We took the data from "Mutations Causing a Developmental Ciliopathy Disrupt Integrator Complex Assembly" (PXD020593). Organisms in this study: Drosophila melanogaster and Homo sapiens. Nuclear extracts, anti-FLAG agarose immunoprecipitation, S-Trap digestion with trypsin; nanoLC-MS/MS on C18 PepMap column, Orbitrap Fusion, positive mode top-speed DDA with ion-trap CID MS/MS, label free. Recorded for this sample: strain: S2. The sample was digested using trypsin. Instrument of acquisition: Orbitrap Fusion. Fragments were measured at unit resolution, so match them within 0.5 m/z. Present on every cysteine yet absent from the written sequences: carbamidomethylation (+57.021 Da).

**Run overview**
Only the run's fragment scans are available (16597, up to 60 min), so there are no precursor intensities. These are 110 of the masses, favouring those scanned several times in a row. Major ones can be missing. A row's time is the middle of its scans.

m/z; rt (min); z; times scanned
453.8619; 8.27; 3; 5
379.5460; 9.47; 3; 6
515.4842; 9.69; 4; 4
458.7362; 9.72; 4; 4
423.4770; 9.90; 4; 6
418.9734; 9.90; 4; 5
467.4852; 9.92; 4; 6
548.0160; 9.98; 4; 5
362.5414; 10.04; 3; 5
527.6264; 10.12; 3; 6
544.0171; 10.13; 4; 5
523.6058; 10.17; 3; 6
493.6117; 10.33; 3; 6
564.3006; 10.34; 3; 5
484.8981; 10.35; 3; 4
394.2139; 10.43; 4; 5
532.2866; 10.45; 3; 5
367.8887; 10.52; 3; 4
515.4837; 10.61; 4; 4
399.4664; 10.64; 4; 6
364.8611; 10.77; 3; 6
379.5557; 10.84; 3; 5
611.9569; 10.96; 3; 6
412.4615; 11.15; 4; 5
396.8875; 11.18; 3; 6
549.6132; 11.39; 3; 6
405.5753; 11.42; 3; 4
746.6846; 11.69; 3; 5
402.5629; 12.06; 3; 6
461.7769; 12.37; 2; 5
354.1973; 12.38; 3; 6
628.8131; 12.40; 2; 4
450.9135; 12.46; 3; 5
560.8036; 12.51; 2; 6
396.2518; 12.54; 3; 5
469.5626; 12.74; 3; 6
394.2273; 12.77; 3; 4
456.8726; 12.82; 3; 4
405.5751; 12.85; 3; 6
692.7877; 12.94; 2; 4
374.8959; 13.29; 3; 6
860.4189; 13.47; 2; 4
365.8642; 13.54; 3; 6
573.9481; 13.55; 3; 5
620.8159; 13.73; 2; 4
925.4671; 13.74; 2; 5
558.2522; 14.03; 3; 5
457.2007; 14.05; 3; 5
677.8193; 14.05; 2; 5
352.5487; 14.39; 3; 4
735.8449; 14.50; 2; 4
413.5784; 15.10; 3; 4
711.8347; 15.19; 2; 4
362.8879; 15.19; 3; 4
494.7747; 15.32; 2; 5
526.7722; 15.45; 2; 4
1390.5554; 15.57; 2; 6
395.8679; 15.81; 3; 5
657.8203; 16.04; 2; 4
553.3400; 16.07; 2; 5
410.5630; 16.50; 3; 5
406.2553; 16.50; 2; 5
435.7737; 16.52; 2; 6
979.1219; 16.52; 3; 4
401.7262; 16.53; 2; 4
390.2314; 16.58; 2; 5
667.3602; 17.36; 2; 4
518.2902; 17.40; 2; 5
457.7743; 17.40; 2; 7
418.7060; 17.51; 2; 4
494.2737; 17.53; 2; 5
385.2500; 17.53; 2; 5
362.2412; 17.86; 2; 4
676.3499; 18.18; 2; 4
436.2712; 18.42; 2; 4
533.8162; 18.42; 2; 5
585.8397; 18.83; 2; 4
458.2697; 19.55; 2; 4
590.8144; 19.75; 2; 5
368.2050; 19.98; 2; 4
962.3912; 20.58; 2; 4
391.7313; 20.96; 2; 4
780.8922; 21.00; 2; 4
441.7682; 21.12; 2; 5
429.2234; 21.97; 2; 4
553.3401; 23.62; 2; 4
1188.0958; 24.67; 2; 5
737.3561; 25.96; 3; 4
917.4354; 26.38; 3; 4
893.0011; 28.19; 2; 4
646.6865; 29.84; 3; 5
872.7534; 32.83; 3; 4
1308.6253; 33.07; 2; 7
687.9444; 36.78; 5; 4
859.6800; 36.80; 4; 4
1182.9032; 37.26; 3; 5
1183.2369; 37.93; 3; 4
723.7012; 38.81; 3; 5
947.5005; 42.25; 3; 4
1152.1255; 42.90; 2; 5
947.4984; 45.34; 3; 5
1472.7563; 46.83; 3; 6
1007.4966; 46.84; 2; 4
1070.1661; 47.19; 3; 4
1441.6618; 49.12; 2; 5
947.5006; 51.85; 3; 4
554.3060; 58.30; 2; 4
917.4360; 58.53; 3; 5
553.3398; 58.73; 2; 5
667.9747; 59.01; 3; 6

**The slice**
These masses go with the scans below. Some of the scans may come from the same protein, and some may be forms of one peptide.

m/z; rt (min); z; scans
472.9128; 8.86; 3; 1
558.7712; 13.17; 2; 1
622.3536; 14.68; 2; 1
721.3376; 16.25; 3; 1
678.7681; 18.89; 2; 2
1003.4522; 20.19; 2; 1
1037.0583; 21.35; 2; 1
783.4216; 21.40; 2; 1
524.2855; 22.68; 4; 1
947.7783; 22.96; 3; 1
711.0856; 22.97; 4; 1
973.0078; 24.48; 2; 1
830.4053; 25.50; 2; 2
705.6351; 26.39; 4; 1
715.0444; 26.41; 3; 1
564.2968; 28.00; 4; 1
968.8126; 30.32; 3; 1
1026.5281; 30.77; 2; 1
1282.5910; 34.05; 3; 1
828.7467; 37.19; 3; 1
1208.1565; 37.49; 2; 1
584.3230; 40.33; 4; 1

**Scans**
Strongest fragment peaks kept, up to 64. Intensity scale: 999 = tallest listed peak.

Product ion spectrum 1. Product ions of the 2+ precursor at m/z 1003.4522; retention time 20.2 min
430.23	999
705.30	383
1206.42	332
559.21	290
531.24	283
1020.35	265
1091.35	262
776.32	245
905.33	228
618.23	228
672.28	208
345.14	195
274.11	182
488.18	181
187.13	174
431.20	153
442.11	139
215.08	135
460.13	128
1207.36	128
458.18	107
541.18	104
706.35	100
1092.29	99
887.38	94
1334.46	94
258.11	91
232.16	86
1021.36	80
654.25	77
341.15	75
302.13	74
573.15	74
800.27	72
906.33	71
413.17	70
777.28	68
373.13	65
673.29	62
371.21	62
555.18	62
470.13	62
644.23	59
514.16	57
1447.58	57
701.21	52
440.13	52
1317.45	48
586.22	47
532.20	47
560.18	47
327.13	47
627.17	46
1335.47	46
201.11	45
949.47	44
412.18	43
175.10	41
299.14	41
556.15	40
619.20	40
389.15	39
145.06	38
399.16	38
Interpretation: DVSGEALQDADEASSTPTGR
ID confidence: 0.99
Alternatives: none found
Protein: Cytokine-like nuclear factor N-PAC (Ndf, Q8T079)
Peak annotations: 175.10 -> y1+ | 187.13 -> a2+ | 215.08 -> b2+ | 232.16 -> y2+ | 274.11 -> a3+ | 302.13 -> b3+ | 341.15 -> b4-H2O+ | 412.18 -> y4-H2O+ | 413.17 -> y4-NH3+ | 430.23 -> y4+ | 431.20 -> y4+ iso1 | 460.13 -> a5+ | 470.13 -> b5-H2O+ | 488.18 -> b5+ | 514.16 -> y5-NH3+ | 531.24 -> y5+ | 532.20 -> y5+ iso1 | 541.18 -> b6-H2O+ | 559.21 -> b6+ | 560.18 -> b6+ iso1 | 618.23 -> y6+ | 619.20 -> y6+ iso1 | 644.23 -> a7+ | 654.25 -> b7-H2O+ | 672.28 -> b7+ | 673.29 -> b7+ iso1 | 705.30 -> y7+ | 706.35 -> y7+ iso1 | 776.32 -> y8+ | 777.28 -> y8+ iso1 | 800.27 -> b8+ | 887.38 -> a9+ or y9-H2O+ | 905.33 -> y9+ | 906.33 -> y9+ iso1 | 1020.35 -> y10+ | 1021.36 -> y10+ iso1 | 1091.35 -> y11+ | 1092.29 -> y11+ iso1 | 1206.42 -> y12+ | 1207.36 -> y12+ iso1 | 1317.45 -> y13-NH3+ | 1334.46 -> y13+ | 1335.47 -> y13+ iso1

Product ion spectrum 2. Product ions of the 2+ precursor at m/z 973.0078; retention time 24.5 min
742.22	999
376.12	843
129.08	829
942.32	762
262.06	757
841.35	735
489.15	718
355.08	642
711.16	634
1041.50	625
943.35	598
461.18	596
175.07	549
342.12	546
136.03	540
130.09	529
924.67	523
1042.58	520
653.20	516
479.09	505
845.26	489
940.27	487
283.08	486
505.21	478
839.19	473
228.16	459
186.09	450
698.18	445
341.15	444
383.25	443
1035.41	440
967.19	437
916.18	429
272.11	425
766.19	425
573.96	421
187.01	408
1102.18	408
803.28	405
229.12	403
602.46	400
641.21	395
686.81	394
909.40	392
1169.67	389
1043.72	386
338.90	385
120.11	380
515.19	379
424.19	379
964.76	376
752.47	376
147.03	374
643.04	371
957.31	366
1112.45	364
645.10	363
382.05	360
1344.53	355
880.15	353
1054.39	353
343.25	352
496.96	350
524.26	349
Interpretation: FNNLLSSGAVTVTGPSQPR
ID confidence: 0.99
Alternatives: none found
Protein: LD15904p (pzg, Q9VP57)
Peak annotations: 175.07 -> y1+ | 262.06 -> b2+ | 272.11 -> y2+ | 376.12 -> b3+ | 489.15 -> b4+ | 641.21 -> y6+ | 742.22 -> y7+ | 841.35 -> y8+ | 942.32 -> y9+ | 1041.50 -> y10+ | 1042.58 -> y10+ iso1 | 1112.45 -> y11+ | 1169.67 -> y12+

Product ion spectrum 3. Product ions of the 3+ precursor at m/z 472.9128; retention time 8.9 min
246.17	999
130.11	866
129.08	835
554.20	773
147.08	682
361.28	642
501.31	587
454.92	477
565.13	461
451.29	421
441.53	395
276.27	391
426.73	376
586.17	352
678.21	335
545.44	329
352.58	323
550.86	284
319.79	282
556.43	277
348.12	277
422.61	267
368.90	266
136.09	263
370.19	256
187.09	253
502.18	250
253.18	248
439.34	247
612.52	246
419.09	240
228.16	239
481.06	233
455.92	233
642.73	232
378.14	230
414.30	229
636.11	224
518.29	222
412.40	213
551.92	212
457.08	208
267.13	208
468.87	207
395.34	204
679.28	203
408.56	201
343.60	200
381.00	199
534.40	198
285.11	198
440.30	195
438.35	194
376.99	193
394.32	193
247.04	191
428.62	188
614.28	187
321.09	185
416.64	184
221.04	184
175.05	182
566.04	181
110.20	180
Interpretation: KRHESTLGM[+15.9949]DVK
ID confidence: 0.99
Alternatives: none found
Protein: Large ribosomal subunit protein eL29 (RpL29, Q24154)
Peak annotations: 110.20 -> imm(H) | 129.08 -> y1-H2O+ | 147.08 -> y1+ | 228.16 -> y2-H2O+ | 246.17 -> y2+ | 276.27 -> b4++ | 285.11 -> b2+ | 319.79 -> b5++ | 361.28 -> y3+ | 370.19 -> b6++ | 394.32 -> a3+ | 426.73 -> b7++ | 565.13 -> y5+ | 566.04 -> y5+ iso1 | 586.17 -> b10++ | 678.21 -> y6+

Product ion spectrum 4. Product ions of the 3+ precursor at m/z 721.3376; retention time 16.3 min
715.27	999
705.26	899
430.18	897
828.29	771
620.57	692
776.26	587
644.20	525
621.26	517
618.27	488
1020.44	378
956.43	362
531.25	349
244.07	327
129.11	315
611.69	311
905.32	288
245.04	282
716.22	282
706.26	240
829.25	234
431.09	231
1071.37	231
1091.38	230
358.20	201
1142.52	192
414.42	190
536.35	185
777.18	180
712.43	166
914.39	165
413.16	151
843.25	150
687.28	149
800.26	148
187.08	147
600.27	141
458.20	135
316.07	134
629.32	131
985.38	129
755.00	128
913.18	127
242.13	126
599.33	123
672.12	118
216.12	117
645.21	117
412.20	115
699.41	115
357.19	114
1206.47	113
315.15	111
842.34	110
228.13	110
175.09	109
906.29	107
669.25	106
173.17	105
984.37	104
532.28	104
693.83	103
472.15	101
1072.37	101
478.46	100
Relative to scan 1, this peptide measures about 156.10 Da heavier. The peaks in common include that scan's y5+, y6+, y7+, y8+, y9+, y10+, y11+ and y12+. Moved by the same mass: scan 1's b3+ to 458.20 (b4+ here), b5+ to 644.20 (b6+ here), b6+ to 715.27 (b7+ here), b7+ to 828.29 (b8+ here), b8+ to 956.43 (b9+ here).
Interpretation: RDVSGEALQDADEASSTPTGR
ID confidence: 0.99
Alternatives: none found
Protein: Cytokine-like nuclear factor N-PAC (Ndf, Q8T079)
Peak annotations: 129.11 -> a1+ | 175.09 -> y1+ | 244.07 -> a2+ | 315.15 -> y3-H2O+ | 316.07 -> y3-NH3+ | 358.20 -> b7++ | 412.20 -> y4-H2O+ | 413.16 -> y4-NH3+ | 430.18 -> y4+ | 431.09 -> y4+ iso1 | 458.20 -> b4+ | 531.25 -> y5+ | 532.28 -> y5+ iso1 | 536.35 -> b10++ | 600.27 -> y6-H2O+ | 618.27 -> y6+ | 629.32 -> b12++ | 644.20 -> b6+ | 645.21 -> b6+ iso1 | 687.28 -> y7-H2O+ or a7+ | 693.83 -> b13++ | 705.26 -> y7+ | 706.26 -> y7+ iso1 | 715.27 -> b7+ | 716.22 -> b7+ iso1 | 776.26 -> y8+ | 777.18 -> y8+ iso1 | 828.29 -> b8+ | 829.25 -> b8+ iso1 | 905.32 -> y9+ | 906.29 -> y9+ iso1 | 956.43 -> b9+ | 985.38 -> b20-H2O++ | 1020.44 -> y10+ | 1071.37 -> b10+ | 1072.37 -> b10+ iso1 | 1091.38 -> y11+ | 1142.52 -> b11+ | 1206.47 -> y12+

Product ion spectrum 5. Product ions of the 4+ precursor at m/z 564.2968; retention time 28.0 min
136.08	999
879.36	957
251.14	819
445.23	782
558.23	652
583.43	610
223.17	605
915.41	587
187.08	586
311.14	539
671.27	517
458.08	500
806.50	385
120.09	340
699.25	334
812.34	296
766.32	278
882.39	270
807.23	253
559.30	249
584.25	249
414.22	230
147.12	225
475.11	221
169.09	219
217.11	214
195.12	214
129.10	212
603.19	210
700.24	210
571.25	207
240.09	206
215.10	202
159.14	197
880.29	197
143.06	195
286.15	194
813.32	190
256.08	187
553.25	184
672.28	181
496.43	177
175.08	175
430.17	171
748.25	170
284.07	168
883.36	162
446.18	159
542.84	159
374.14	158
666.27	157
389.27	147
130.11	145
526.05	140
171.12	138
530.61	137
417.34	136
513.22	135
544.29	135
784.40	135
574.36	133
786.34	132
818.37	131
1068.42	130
Interpretation: LHYVGELYNPWSEIGHVIK
ID confidence: 0.99
Alternatives: none found
Protein: Regulator of nonsense transcripts 1 homolog (Upf1, Q9VYS3)
Peak annotations: 129.10 -> y1-H2O+ | 136.08 -> imm(Y) | 147.12 -> y1+ | 159.14 -> imm(W) | 223.17 -> a2+ | 251.14 -> b2+ | 414.22 -> b3+ | 513.22 -> b4+ | 553.25 -> y5+ | 583.43 -> y10++ | 671.27 -> a6+ | 699.25 -> b6+ | 784.40 -> a7+ | 812.34 -> b7+ | 813.32 -> b7+ iso1 | 882.39 -> y8+ | 883.36 -> y8+ iso1 | 1068.42 -> y9+

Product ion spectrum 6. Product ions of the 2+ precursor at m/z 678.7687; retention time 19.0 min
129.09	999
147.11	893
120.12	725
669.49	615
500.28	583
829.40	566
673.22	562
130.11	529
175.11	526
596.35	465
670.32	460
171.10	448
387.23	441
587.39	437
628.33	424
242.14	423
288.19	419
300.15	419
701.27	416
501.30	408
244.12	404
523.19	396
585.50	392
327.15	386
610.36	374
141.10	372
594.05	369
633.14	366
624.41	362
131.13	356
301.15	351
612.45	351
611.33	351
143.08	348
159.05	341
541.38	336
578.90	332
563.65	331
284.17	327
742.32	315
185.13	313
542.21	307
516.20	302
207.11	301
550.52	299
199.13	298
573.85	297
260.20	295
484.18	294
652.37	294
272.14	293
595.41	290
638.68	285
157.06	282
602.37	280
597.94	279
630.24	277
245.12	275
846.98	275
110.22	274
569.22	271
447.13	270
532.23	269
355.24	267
Interpretation: not identified

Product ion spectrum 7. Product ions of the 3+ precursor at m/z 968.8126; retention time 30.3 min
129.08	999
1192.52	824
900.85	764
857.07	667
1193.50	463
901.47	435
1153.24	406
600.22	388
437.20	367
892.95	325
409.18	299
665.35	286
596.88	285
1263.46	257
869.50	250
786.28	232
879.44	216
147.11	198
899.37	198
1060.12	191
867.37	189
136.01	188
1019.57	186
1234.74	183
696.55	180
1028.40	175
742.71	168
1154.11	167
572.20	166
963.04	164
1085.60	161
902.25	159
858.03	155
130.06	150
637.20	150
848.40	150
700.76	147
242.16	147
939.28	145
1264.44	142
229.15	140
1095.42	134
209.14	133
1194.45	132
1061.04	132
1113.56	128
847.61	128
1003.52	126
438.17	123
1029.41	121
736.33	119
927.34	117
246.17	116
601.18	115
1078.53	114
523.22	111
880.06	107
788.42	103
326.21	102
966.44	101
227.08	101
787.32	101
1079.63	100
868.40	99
Interpretation: IDAHYWLEEGDALKAPEVMVNNYVK
ID confidence: 0.99
Alternatives: none found
Protein: CG9273-PA (CG9273, C0MJ04)
Peak annotations: 129.08 -> y1-H2O+ | 136.01 -> imm(Y) | 147.11 -> y1+ | 229.15 -> b2+ | 246.17 -> y2+ | 409.18 -> y3+ | 437.20 -> b4+ | 438.17 -> b4+ iso1 | 523.22 -> y4+ | 596.88 -> y10++ | 600.22 -> b5+ | 601.18 -> b5+ iso1 | 637.20 -> y5+ | 665.35 -> b11++ | 696.55 -> y12++ | 700.76 -> b12++ | 736.33 -> y6+ | 786.28 -> b6+ | 787.32 -> b6+ iso1 | 788.42 -> y14++ | 857.07 -> b15++ | 867.37 -> y7+ | 868.40 -> y7+ iso1 | 892.95 -> y23+++ | 899.37 -> b7+ | 963.04 -> precursor-H2O+++ | 966.44 -> y8+ | 1003.52 -> y18++ | 1019.57 -> b18++ | 1028.40 -> b8+ | 1029.41 -> b8+ iso1 | 1060.12 -> y19++ | 1095.42 -> y9+ | 1153.24 -> y20++ | 1192.52 -> y10+ | 1193.50 -> y10+ iso1 | 1234.74 -> y21++ | 1263.46 -> y11+ | 1264.44 -> y11+ iso1

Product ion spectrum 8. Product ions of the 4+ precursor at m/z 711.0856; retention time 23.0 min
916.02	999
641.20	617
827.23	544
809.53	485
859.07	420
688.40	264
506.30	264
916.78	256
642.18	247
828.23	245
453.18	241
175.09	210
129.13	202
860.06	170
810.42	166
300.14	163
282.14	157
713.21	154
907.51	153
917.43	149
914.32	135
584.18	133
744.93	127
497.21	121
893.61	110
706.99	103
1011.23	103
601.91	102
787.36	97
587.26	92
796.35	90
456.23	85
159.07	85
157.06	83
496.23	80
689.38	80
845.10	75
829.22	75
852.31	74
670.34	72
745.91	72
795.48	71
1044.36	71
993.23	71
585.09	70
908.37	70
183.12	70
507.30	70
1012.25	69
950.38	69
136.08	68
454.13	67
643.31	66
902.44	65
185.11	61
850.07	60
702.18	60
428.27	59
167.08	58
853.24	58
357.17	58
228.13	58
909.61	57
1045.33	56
Interpretation: KVEVMTVSSNYHLEVNPSDAGMYDR
ID confidence: 0.99
Alternatives: none found
Protein: Replication factor C subunit 3 (RfC38, Q7KLW6)
Peak annotations: 136.08 -> imm(Y) | 157.06 -> y1-H2O+ | 175.09 -> y1+ | 228.13 -> b2+ | 357.17 -> b3+ | 428.27 -> a4+ | 453.18 -> y3+ | 454.13 -> y3+ iso1 | 456.23 -> b4+ | 497.21 -> b13+++ or y9-H2O++ | 506.30 -> y9++ | 584.18 -> y4+ | 587.26 -> b5+ | 641.20 -> y5+ | 642.18 -> y5+ iso1 | 670.34 -> b6-H2O+ | 688.40 -> b6+ or b12++ | 744.93 -> b13++ | 787.36 -> b7+ | 809.53 -> b14++ | 827.23 -> y7+ | 828.23 -> y7+ iso1 | 859.07 -> b15++ | 914.32 -> y8+ | 916.02 -> b16++

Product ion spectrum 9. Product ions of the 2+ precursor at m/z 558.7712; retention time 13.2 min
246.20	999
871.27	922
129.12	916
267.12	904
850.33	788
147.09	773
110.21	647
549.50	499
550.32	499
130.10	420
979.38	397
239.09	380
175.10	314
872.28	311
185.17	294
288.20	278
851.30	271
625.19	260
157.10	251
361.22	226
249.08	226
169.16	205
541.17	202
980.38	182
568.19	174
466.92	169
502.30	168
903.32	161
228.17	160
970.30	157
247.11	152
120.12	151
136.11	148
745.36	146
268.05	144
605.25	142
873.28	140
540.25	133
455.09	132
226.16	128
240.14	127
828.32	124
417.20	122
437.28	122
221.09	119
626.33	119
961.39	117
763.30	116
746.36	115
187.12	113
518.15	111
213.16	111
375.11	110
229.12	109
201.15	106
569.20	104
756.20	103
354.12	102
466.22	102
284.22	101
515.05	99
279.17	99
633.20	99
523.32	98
Relative to scan 3, this peptide measures about 300.19 Da lighter. Shared peaks include scan 3's y1+, y2+ and y3+.
Interpretation: HESTLGMDVK
ID confidence: 0.99
Alternatives: none found
Protein: Large ribosomal subunit protein eL29 (RpL29, Q24154)
Peak annotations: 129.12 -> y1-H2O+ | 147.09 -> y1+ | 228.17 -> y2-H2O+ | 239.09 -> a2+ | 246.20 -> y2+ | 249.08 -> b2-H2O+ | 267.12 -> b2+ | 354.12 -> b3+ | 361.22 -> y3+ | 437.28 -> b4-H2O+ | 455.09 -> b4+ | 568.19 -> b5+ | 625.19 -> b6+ | 626.33 -> b6+ iso1 | 745.36 -> y7-H2O+ | 756.20 -> b7+ | 763.30 -> y7+ | 850.33 -> y8+ | 851.30 -> y8+ iso1 | 871.27 -> b8+ | 872.28 -> b8+ iso1 | 961.39 -> y9-H2O+ | 970.30 -> b9+ | 979.38 -> y9+ | 980.38 -> y9+ iso1

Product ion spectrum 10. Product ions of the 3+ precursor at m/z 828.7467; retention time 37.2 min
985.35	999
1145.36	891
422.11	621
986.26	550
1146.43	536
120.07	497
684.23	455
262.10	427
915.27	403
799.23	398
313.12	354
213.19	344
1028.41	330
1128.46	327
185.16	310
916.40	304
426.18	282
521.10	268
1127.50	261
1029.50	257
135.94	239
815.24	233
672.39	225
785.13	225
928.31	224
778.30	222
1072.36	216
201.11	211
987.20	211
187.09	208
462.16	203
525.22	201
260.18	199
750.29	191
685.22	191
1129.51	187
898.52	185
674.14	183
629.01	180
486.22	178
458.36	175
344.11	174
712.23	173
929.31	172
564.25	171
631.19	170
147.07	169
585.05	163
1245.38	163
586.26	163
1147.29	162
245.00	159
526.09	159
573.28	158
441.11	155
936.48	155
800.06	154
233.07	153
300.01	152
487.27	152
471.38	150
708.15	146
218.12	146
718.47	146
Interpretation: LAQLVGEGFLVIVCGEDYVCSR
ID confidence: 0.99
Alternatives: none found
Protein: LD15904p (pzg, Q9VP57)
Peak annotations: 120.07 -> imm(F) | 135.94 -> imm(Y) | 185.16 -> b2+ | 262.10 -> y2+ | 313.12 -> b3+ | 422.11 -> y3+ | 426.18 -> b4+ | 458.36 -> b9++ | 521.10 -> y4+ | 525.22 -> b5+ | 564.25 -> b6-H2O+ or b11++ | 573.28 -> y9++ | 684.23 -> y5+ | 685.22 -> y5+ iso1 | 750.29 -> b8-H2O+ or b14++ | 799.23 -> y6+ | 800.06 -> y6+ iso1 | 928.31 -> y7+ | 985.35 -> y8+ | 986.26 -> y8+ iso1 | 1028.41 -> b10+ | 1029.50 -> b10+ iso1 | 1127.50 -> b11+ | 1145.36 -> y9+ | 1146.43 -> y9+ iso1

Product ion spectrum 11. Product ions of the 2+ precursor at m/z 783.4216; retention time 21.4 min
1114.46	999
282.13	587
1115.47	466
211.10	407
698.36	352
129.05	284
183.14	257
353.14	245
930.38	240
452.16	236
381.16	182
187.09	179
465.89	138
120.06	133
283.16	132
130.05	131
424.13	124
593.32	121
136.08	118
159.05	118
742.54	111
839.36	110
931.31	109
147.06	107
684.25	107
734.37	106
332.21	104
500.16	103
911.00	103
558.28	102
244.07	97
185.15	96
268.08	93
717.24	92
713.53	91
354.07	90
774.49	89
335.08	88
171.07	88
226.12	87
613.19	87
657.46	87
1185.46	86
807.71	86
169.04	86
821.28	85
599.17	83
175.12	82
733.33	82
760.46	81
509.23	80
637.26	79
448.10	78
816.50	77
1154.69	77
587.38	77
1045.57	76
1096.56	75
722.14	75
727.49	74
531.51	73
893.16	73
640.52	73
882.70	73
Interpretation: VAPLAPSPAAMEVQGK
ID confidence: 0.99
Alternatives: none found
Protein: HLH106 (SREBP, Q24146)
Peak annotations: 129.05 -> y1-H2O+ | 147.06 -> y1+ | 171.07 -> b2+ | 187.09 -> y2-NH3+ | 268.08 -> b3+ | 332.21 -> y3+ | 353.14 -> a4+ | 381.16 -> b4+ | 424.13 -> a5+ | 452.16 -> b5+ | 465.89 -> y9++ | 509.23 -> y10++ | 593.32 -> y12++ | 698.36 -> y14++ | 733.33 -> b8+ | 774.49 -> precursor-H2O++ | 930.38 -> y9+ | 931.31 -> y9+ iso1 | 1096.56 -> y11-H2O+ | 1114.46 -> y11+ | 1115.47 -> y11+ iso1 | 1185.46 -> y12+

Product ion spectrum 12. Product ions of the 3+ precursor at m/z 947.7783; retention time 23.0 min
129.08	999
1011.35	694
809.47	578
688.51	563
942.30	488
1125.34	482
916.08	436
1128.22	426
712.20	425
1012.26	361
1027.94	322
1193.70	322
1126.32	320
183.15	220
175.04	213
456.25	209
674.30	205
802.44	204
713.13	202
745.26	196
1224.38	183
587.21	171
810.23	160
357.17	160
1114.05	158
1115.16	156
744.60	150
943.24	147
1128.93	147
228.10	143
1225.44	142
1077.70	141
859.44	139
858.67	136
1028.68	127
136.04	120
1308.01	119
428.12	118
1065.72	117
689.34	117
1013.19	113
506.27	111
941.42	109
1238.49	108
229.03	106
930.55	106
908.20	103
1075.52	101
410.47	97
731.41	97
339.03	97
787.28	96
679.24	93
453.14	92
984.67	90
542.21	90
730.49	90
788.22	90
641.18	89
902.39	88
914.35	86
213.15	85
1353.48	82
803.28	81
The same neutral mass as scan 8, in a different charge state and at about the same time. The peaks in common include that scan's b13++, b14++, b16++, y1+, y3+, y5+, y8+ and y9++.
Interpretation: KVEVMTVSSNYHLEVNPSDAGMYDR
ID confidence: 0.99
Alternatives: none found
Protein: Replication factor C subunit 3 (RfC38, Q7KLW6)
Peak annotations: 136.04 -> imm(Y) | 175.04 -> y1+ | 228.10 -> b2+ | 339.03 -> b3-H2O+ | 357.17 -> b3+ | 453.14 -> y3+ | 456.25 -> b4+ | 506.27 -> y9++ | 587.21 -> b5+ | 641.18 -> y5+ | 679.24 -> b12-H2O++ | 688.51 -> b12++ | 712.20 -> y6+ | 713.13 -> y6+ iso1 | 745.26 -> b13++ | 787.28 -> b7+ | 802.44 -> y14++ | 809.47 -> b14++ | 914.35 -> y8+ | 916.08 -> b16++ | 984.67 -> y17++ | 1011.35 -> y9+ | 1012.26 -> y9+ iso1 | 1027.94 -> y18++ | 1065.72 -> b19++ | 1075.52 -> b10+ | 1077.70 -> y19++ | 1125.34 -> y10+ | 1126.32 -> y10+ iso1 | 1128.22 -> y20++ | 1193.70 -> y21++ | 1224.38 -> y11+ | 1225.44 -> y11+ iso1 | 1238.49 -> b11+ | 1308.01 -> y23++ | 1353.48 -> y12+

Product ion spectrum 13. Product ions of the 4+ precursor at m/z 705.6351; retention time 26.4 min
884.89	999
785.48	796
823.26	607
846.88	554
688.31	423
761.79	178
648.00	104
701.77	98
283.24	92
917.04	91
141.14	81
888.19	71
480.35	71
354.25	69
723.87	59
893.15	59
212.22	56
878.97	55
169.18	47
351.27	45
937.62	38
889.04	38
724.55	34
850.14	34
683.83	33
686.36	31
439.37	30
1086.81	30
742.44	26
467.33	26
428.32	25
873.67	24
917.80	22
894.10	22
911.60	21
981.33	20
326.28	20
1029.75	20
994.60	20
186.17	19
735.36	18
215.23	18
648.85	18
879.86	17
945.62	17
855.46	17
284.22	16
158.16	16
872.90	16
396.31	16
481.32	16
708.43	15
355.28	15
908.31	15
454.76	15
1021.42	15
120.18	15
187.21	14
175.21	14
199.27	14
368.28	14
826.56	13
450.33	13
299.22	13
Interpretation: APNAIALLDRPVVTRPEAQVIDMSSR
ID confidence: 0.99
Alternatives: none found
Protein: Cytokine-like nuclear factor N-PAC (Ndf, Q8T079)
Peak annotations: 141.14 -> a2+ | 169.18 -> b2+ | 283.24 -> b3+ | 354.25 -> b4+ | 355.28 -> b4+ iso1 | 439.37 -> a5+ | 467.33 -> b5+ | 480.35 -> y4+ | 481.32 -> y4+ iso1 | 648.00 -> y17+++ | 761.79 -> y20+++ | 785.48 -> y21+++ or b15-H2O++ | 823.26 -> y22+++ | 846.88 -> y23+++ | 884.89 -> y24+++ | 893.15 -> y16++ | 917.04 -> y25+++

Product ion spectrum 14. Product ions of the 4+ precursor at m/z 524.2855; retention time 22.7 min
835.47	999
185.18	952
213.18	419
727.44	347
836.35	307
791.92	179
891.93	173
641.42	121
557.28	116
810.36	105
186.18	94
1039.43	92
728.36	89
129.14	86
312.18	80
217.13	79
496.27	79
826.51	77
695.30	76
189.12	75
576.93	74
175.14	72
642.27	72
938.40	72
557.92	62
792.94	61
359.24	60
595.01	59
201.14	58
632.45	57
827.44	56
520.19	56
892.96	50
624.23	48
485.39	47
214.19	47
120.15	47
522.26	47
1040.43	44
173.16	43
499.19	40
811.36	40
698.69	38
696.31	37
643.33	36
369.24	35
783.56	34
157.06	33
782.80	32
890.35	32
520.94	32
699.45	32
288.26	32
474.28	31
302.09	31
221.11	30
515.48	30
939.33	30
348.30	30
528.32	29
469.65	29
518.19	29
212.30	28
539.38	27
Interpretation: VIVISEGDELTKDAQHALR
ID confidence: 0.99
Alternatives: none found
Protein: Replication factor C subunit 3 (RfC38, Q7KLW6)
Peak annotations: 175.14 -> y1+ | 185.18 -> a2+ | 213.18 -> b2+ | 288.26 -> y2+ | 312.18 -> b3+ | 359.24 -> y3+ | 496.27 -> y4+ | 557.28 -> y15+++ | 576.93 -> y10++ | 624.23 -> y5+ | 641.42 -> b6+ or y11++ | 695.30 -> y6+ | 696.31 -> y6+ iso1 | 727.44 -> y13++ | 791.92 -> y14++ | 810.36 -> y7+ | 811.36 -> y7+ iso1 | 835.47 -> y15++ | 891.93 -> y16++ | 938.40 -> y8+ | 939.33 -> y8+ iso1 | 1039.43 -> y9+ | 1040.43 -> y9+ iso1

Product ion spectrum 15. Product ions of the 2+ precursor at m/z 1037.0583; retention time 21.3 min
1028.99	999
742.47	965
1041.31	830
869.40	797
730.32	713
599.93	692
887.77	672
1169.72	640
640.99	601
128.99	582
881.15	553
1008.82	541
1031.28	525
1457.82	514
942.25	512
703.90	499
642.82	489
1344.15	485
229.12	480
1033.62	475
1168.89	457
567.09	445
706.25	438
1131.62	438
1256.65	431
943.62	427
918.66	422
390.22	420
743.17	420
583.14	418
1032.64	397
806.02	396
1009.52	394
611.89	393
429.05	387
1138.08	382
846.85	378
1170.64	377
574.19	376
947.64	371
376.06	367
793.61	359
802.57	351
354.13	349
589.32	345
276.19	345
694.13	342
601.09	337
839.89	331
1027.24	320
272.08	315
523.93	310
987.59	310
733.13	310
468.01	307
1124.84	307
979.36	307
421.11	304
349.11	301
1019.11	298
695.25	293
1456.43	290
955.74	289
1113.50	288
Against scan 2, the neutral mass is about 128.10 Da heavier. Recurring here: scan 2's y2+, y7+, y9+, y10+ and y12+. Shifted by that mass: that scan's b2+ to 390.22 (b3+ here).
Interpretation: KFNNLLSSGAVTVTGPSQPR
ID confidence: 0.99
Alternatives: none found
Protein: LD15904p (pzg, Q9VP57)
Peak annotations: 272.08 -> y2+ | 276.19 -> b2+ | 390.22 -> b3+ | 730.32 -> b6+ | 742.47 -> y7+ | 942.25 -> y9+ | 1032.64 -> b10+ | 1041.31 -> y10+ | 1113.50 -> b11-H2O+ | 1131.62 -> b11+ | 1169.72 -> y12+ | 1170.64 -> y12+ iso1 | 1256.65 -> y13+ | 1456.43 -> y15+

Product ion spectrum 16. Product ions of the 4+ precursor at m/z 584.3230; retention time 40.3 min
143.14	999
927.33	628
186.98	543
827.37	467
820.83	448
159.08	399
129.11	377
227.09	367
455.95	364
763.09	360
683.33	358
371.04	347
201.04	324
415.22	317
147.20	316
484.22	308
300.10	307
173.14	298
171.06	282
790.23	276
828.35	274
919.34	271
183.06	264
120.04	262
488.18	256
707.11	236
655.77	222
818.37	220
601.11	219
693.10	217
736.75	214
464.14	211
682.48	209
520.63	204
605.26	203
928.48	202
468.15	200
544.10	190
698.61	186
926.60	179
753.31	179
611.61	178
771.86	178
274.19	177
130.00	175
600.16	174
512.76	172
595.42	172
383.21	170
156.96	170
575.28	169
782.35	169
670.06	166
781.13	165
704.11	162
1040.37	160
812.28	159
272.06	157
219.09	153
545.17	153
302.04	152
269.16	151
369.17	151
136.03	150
Interpretation: GLEAIPLSVDLWIHYLMHVK
ID confidence: 0.99
Alternatives: none found
Protein: Pre-mRNA-processing factor 39 (Prp39, Q7KRW8)
Peak annotations: 129.11 -> y1-H2O+ | 136.03 -> imm(Y) | 143.14 -> a2+ | 147.20 -> y1+ | 159.08 -> imm(W) | 171.06 -> b2+ | 272.06 -> a3+ | 300.10 -> b3+ | 371.04 -> b4+ | 383.21 -> y3+ | 484.22 -> b5+ | 790.23 -> y6+ | 820.83 -> y13++ | 927.33 -> y7+ | 928.48 -> y7+ iso1 | 1040.37 -> y8+

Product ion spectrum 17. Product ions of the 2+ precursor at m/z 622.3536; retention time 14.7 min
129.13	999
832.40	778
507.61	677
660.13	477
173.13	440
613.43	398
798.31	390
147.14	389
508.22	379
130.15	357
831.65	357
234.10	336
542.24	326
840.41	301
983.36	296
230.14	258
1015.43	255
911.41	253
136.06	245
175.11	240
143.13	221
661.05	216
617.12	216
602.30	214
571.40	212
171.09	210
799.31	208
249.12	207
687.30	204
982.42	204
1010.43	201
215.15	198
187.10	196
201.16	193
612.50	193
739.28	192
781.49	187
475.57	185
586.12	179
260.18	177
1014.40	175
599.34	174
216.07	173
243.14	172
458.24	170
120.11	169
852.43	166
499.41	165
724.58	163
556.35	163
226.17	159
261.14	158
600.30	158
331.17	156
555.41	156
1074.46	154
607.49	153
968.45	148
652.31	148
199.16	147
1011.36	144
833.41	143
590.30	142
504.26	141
Interpretation: EVTKLINANNK
ID confidence: 0.98
Alternatives: none found
Protein: CG8661 protein (CG8661, E1UIH0)
Peak annotations: 147.14 -> y1+ | 201.16 -> a2+ | 458.24 -> b4+ | 508.22 -> y9++ | 571.40 -> b5+ | 613.43 -> precursor-H2O++ | 798.31 -> b7+ | 799.31 -> b7+ iso1 | 852.43 -> b8-NH3+ | 983.36 -> b9+ | 1015.43 -> y9+

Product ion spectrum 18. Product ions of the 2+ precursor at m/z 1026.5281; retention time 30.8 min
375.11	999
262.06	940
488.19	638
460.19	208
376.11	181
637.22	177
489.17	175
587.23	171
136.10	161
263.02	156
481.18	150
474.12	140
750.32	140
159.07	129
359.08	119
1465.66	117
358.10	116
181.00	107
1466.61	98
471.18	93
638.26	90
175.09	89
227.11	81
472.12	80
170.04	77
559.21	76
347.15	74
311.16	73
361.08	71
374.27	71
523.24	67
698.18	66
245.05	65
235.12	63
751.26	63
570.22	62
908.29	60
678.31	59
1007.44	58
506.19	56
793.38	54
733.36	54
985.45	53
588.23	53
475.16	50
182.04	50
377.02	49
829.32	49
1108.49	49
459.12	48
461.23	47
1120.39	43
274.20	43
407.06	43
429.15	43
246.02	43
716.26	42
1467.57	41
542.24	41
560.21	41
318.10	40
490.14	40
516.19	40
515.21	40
Interpretation: NM[+15.9949]IIVPEMTGSIIGVYNGK
ID confidence: 0.99
Alternatives: none found
Protein: 40S ribosomal protein S15 (RpS15, Q7JZW2)
Peak annotations: 136.10 -> imm(Y) | 245.05 -> b2-NH3+ | 262.06 -> b2+ | 318.10 -> y3+ | 347.15 -> a3+ | 358.10 -> b3-NH3+ | 375.11 -> b3+ | 376.11 -> b3+ iso1 | 460.19 -> a4+ | 471.18 -> b4-NH3+ | 481.18 -> y4+ | 488.19 -> b4+ | 489.17 -> b4+ iso1 | 559.21 -> a5+ | 570.22 -> b5-NH3+ | 587.23 -> b5+ | 588.23 -> b5+ iso1 | 637.22 -> y6+ | 638.26 -> y6+ iso1 | 750.32 -> y7+ | 751.26 -> y7+ iso1 | 1007.44 -> y10+ | 1108.49 -> y11+ | 1465.66 -> y14+ | 1466.61 -> y14+ iso1

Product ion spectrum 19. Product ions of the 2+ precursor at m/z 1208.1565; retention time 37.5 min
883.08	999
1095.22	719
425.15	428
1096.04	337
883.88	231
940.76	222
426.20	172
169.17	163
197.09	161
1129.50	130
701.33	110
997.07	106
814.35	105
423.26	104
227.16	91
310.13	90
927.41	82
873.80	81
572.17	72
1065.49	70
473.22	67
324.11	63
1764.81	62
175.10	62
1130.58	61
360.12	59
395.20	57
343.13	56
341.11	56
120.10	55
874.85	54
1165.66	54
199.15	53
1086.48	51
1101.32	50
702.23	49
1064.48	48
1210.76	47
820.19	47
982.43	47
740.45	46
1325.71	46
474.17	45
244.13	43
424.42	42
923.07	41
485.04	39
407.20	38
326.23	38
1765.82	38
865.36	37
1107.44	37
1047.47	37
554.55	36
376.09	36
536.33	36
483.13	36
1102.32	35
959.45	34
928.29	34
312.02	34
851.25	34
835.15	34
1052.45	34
Interpretation: LLPVLDPNEVCTHLLEVLNAR
ID confidence: 0.99
Alternatives: none found
Protein: CG9273-PA (CG9273, C0MJ04)
Peak annotations: 175.10 -> y1+ | 199.15 -> a2+ | 227.16 -> b2+ | 324.11 -> b3+ | 343.13 -> y3-NH3+ | 360.12 -> y3+ | 395.20 -> a4+ | 423.26 -> b4+ | 424.42 -> b4+ iso1 | 473.22 -> y4+ | 536.33 -> b5+ | 572.17 -> y5+ | 701.33 -> y6+ | 702.23 -> y6+ iso1 | 814.35 -> y7+ | 873.80 -> y15-H2O++ | 883.08 -> y15++ | 927.41 -> y8+ | 928.29 -> y8+ iso1 | 940.76 -> y16++ | 997.07 -> y17++ | 1047.47 -> y9-NH3+ | 1064.48 -> y9+ | 1095.22 -> y19++ | 1165.66 -> y10+ | 1325.71 -> y11+ | 1764.81 -> y15+ | 1765.82 -> y15+ iso1

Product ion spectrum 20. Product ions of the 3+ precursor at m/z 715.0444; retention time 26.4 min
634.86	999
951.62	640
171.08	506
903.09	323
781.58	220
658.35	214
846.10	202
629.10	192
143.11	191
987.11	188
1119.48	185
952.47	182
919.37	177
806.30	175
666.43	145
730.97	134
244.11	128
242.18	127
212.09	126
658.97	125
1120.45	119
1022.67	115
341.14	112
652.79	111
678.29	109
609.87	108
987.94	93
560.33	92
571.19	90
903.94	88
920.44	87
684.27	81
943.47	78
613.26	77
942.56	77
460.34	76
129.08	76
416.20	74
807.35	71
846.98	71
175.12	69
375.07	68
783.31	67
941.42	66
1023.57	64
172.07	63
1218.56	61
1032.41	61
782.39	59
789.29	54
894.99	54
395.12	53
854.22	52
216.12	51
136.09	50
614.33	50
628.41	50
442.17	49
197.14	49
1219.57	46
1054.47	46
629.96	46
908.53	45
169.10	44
Interpretation: VAAPNETEIVSILQNTCKR
ID confidence: 0.99
Alternatives: none found
Protein: Replication factor C subunit 3 (RfC38, Q7KLW6)
Peak annotations: 143.11 -> a2+ | 171.08 -> b2+ | 175.12 -> y1+ | 242.18 -> b3+ | 460.34 -> y7++ | 560.33 -> y9++ | 609.87 -> y10++ | 634.86 -> y16+++ | 658.35 -> y17+++ or y11-NH3++ | 666.43 -> y11++ | 678.29 -> y5+ | 730.97 -> y12++ | 781.58 -> y13++ or b15-H2O++ | 789.29 -> y6-NH3+ | 806.30 -> y6+ | 807.35 -> y6+ iso1 | 846.10 -> y14++ | 903.09 -> y15++ | 919.37 -> y7+ | 920.44 -> y7+ iso1 | 942.56 -> y16-H2O++ | 951.62 -> y16++ | 987.11 -> y17++ | 1022.67 -> y18++ | 1032.41 -> y8+ | 1119.48 -> y9+ | 1120.45 -> y9+ iso1 | 1218.56 -> y10+ | 1219.57 -> y10+ iso1

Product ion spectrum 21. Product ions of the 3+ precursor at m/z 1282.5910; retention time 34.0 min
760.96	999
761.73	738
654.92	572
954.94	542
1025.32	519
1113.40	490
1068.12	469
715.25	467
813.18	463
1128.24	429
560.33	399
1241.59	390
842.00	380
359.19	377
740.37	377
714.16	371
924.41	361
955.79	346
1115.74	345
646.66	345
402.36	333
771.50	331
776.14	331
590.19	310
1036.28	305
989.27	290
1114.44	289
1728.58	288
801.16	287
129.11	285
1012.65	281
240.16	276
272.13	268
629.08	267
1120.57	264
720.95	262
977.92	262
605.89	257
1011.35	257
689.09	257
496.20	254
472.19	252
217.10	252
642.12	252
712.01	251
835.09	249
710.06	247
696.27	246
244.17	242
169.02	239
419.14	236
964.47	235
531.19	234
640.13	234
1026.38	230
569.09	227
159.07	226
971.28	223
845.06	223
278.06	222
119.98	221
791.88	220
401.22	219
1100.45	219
Interpretation: IMRPTDVPDQGLLCDLLWSDPDKDTMGWGENDR
ID confidence: 0.90
Alternatives: none found
Protein: Serine/threonine-protein phosphatase alpha-2 isoform (Pp1-87B, P12982) (or a close relative)
Peak annotations: 159.07 -> imm(W) | 590.19 -> y5+ | 605.89 -> b11++ | 654.92 -> y11++ | 696.27 -> b6-H2O+ | 714.16 -> b6+ | 760.96 -> y13++ | 776.14 -> y6+ | 813.18 -> b7+ | 954.94 -> y16++ | 1011.35 -> y17++ | 1025.32 -> b9+ | 1026.38 -> b9+ iso1 | 1068.12 -> y18++

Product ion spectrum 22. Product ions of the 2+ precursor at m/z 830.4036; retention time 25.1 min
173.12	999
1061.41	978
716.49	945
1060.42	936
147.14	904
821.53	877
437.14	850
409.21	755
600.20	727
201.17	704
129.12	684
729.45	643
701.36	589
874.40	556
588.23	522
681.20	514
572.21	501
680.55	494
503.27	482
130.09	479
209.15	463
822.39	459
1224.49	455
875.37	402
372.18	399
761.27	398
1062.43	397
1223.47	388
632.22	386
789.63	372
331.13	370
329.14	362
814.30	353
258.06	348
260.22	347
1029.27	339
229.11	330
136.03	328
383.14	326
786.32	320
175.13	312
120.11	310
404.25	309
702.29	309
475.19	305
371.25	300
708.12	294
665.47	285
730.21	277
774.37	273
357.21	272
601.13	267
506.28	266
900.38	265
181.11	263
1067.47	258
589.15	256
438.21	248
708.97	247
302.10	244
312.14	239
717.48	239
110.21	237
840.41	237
Relative to scan 7, this peptide measures about 1244.62 Da lighter. Recurring here: scan 7's b2+, b4+, b5+, b6+, b11++ and y1+.
Interpretation: IDAHYWLEEGDALK
ID confidence: 0.99
Alternatives: none found
Protein: CG9273-PA (CG9273, C0MJ04)
Peak annotations: 110.21 -> imm(H) | 136.03 -> imm(Y) | 147.14 -> y1+ | 201.17 -> a2+ | 229.11 -> b2+ | 260.22 -> y2+ | 331.13 -> y3+ | 409.21 -> a4+ | 437.14 -> b4+ | 438.21 -> b4+ iso1 | 503.27 -> y5+ | 600.20 -> b5+ | 601.13 -> b5+ iso1 | 632.22 -> y6+ | 665.47 -> b11++ | 716.49 -> y12++ | 761.27 -> y7+ | 786.32 -> b6+ | 821.53 -> precursor-H2O++ | 874.40 -> y8+ | 875.37 -> y8+ iso1 | 1060.42 -> y9+ | 1223.47 -> y10+

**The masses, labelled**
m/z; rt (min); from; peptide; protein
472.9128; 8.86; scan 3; KRHESTLGM[+15.9949]DVK; RpL29
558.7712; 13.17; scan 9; HESTLGMDVK; RpL29
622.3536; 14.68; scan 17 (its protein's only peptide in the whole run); EVTKLINANNK; CG8661 protein (E1UIH0) (rests on one peptide)
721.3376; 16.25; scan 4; RDVSGEALQDADEASSTPTGR; Ndf
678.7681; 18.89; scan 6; unknown; -
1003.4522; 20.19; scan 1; DVSGEALQDADEASSTPTGR; Ndf
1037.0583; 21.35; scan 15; KFNNLLSSGAVTVTGPSQPR; pzg
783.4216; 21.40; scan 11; VAPLAPSPAAMEVQGK; SREBP
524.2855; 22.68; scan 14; VIVISEGDELTKDAQHALR; RfC38
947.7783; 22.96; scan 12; KVEVMTVSSNYHLEVNPSDAGMYDR; RfC38
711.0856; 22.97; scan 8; KVEVMTVSSNYHLEVNPSDAGMYDR; RfC38
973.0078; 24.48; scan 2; FNNLLSSGAVTVTGPSQPR; pzg
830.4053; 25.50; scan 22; IDAHYWLEEGDALK; CG9273-PA (C0MJ04)
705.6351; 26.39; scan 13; APNAIALLDRPVVTRPEAQVIDMSSR; Ndf
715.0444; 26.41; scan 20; VAAPNETEIVSILQNTCKR; RfC38
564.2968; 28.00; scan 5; LHYVGELYNPWSEIGHVIK; Upf1
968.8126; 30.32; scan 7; IDAHYWLEEGDALKAPEVMVNNYVK; CG9273-PA (C0MJ04)
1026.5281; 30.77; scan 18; NM[+15.9949]IIVPEMTGSIIGVYNGK; RpS15
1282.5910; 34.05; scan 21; IMRPTDVPDQGLLCDLLWSDPDKDTMGWGENDR; Pp1-87B (or a close relative)
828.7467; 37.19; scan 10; LAQLVGEGFLVIVCGEDYVCSR; pzg
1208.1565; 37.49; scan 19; LLPVLDPNEVCTHLLEVLNAR; CG9273-PA (C0MJ04)
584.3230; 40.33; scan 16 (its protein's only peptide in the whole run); GLEAIPLSVDLWIHYLMHVK; Prp39 (rests on one peptide)

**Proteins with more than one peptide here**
- Scans 1, 4 and 13: 3 peptides of Cytokine-like nuclear factor N-PAC (Ndf, Q8T079). These scans cover residues 240-260 and 277-302 of its 602 residues.
- Scans 2, 10 and 15: 3 peptides of LD15904p (pzg, Q9VP57). These scans cover residues 12-31 and 112-133 of its 996 residues.
- Scans 3 and 9: 2 peptides of Large ribosomal subunit protein eL29 (RpL29, Q24154). These scans cover residues 27-38 of its 76 residues.
- Scans 7, 19 and 22: 3 peptides of CG9273-PA (CG9273, C0MJ04). These scans cover residues 80-104 and 123-143 of its 246 residues.
- Scans 8, 12, 14 and 20: 3 peptides of Replication factor C subunit 3 (RfC38, Q7KLW6). These scans cover residues 120-144, 170-188 and 223-241 of its 395 residues.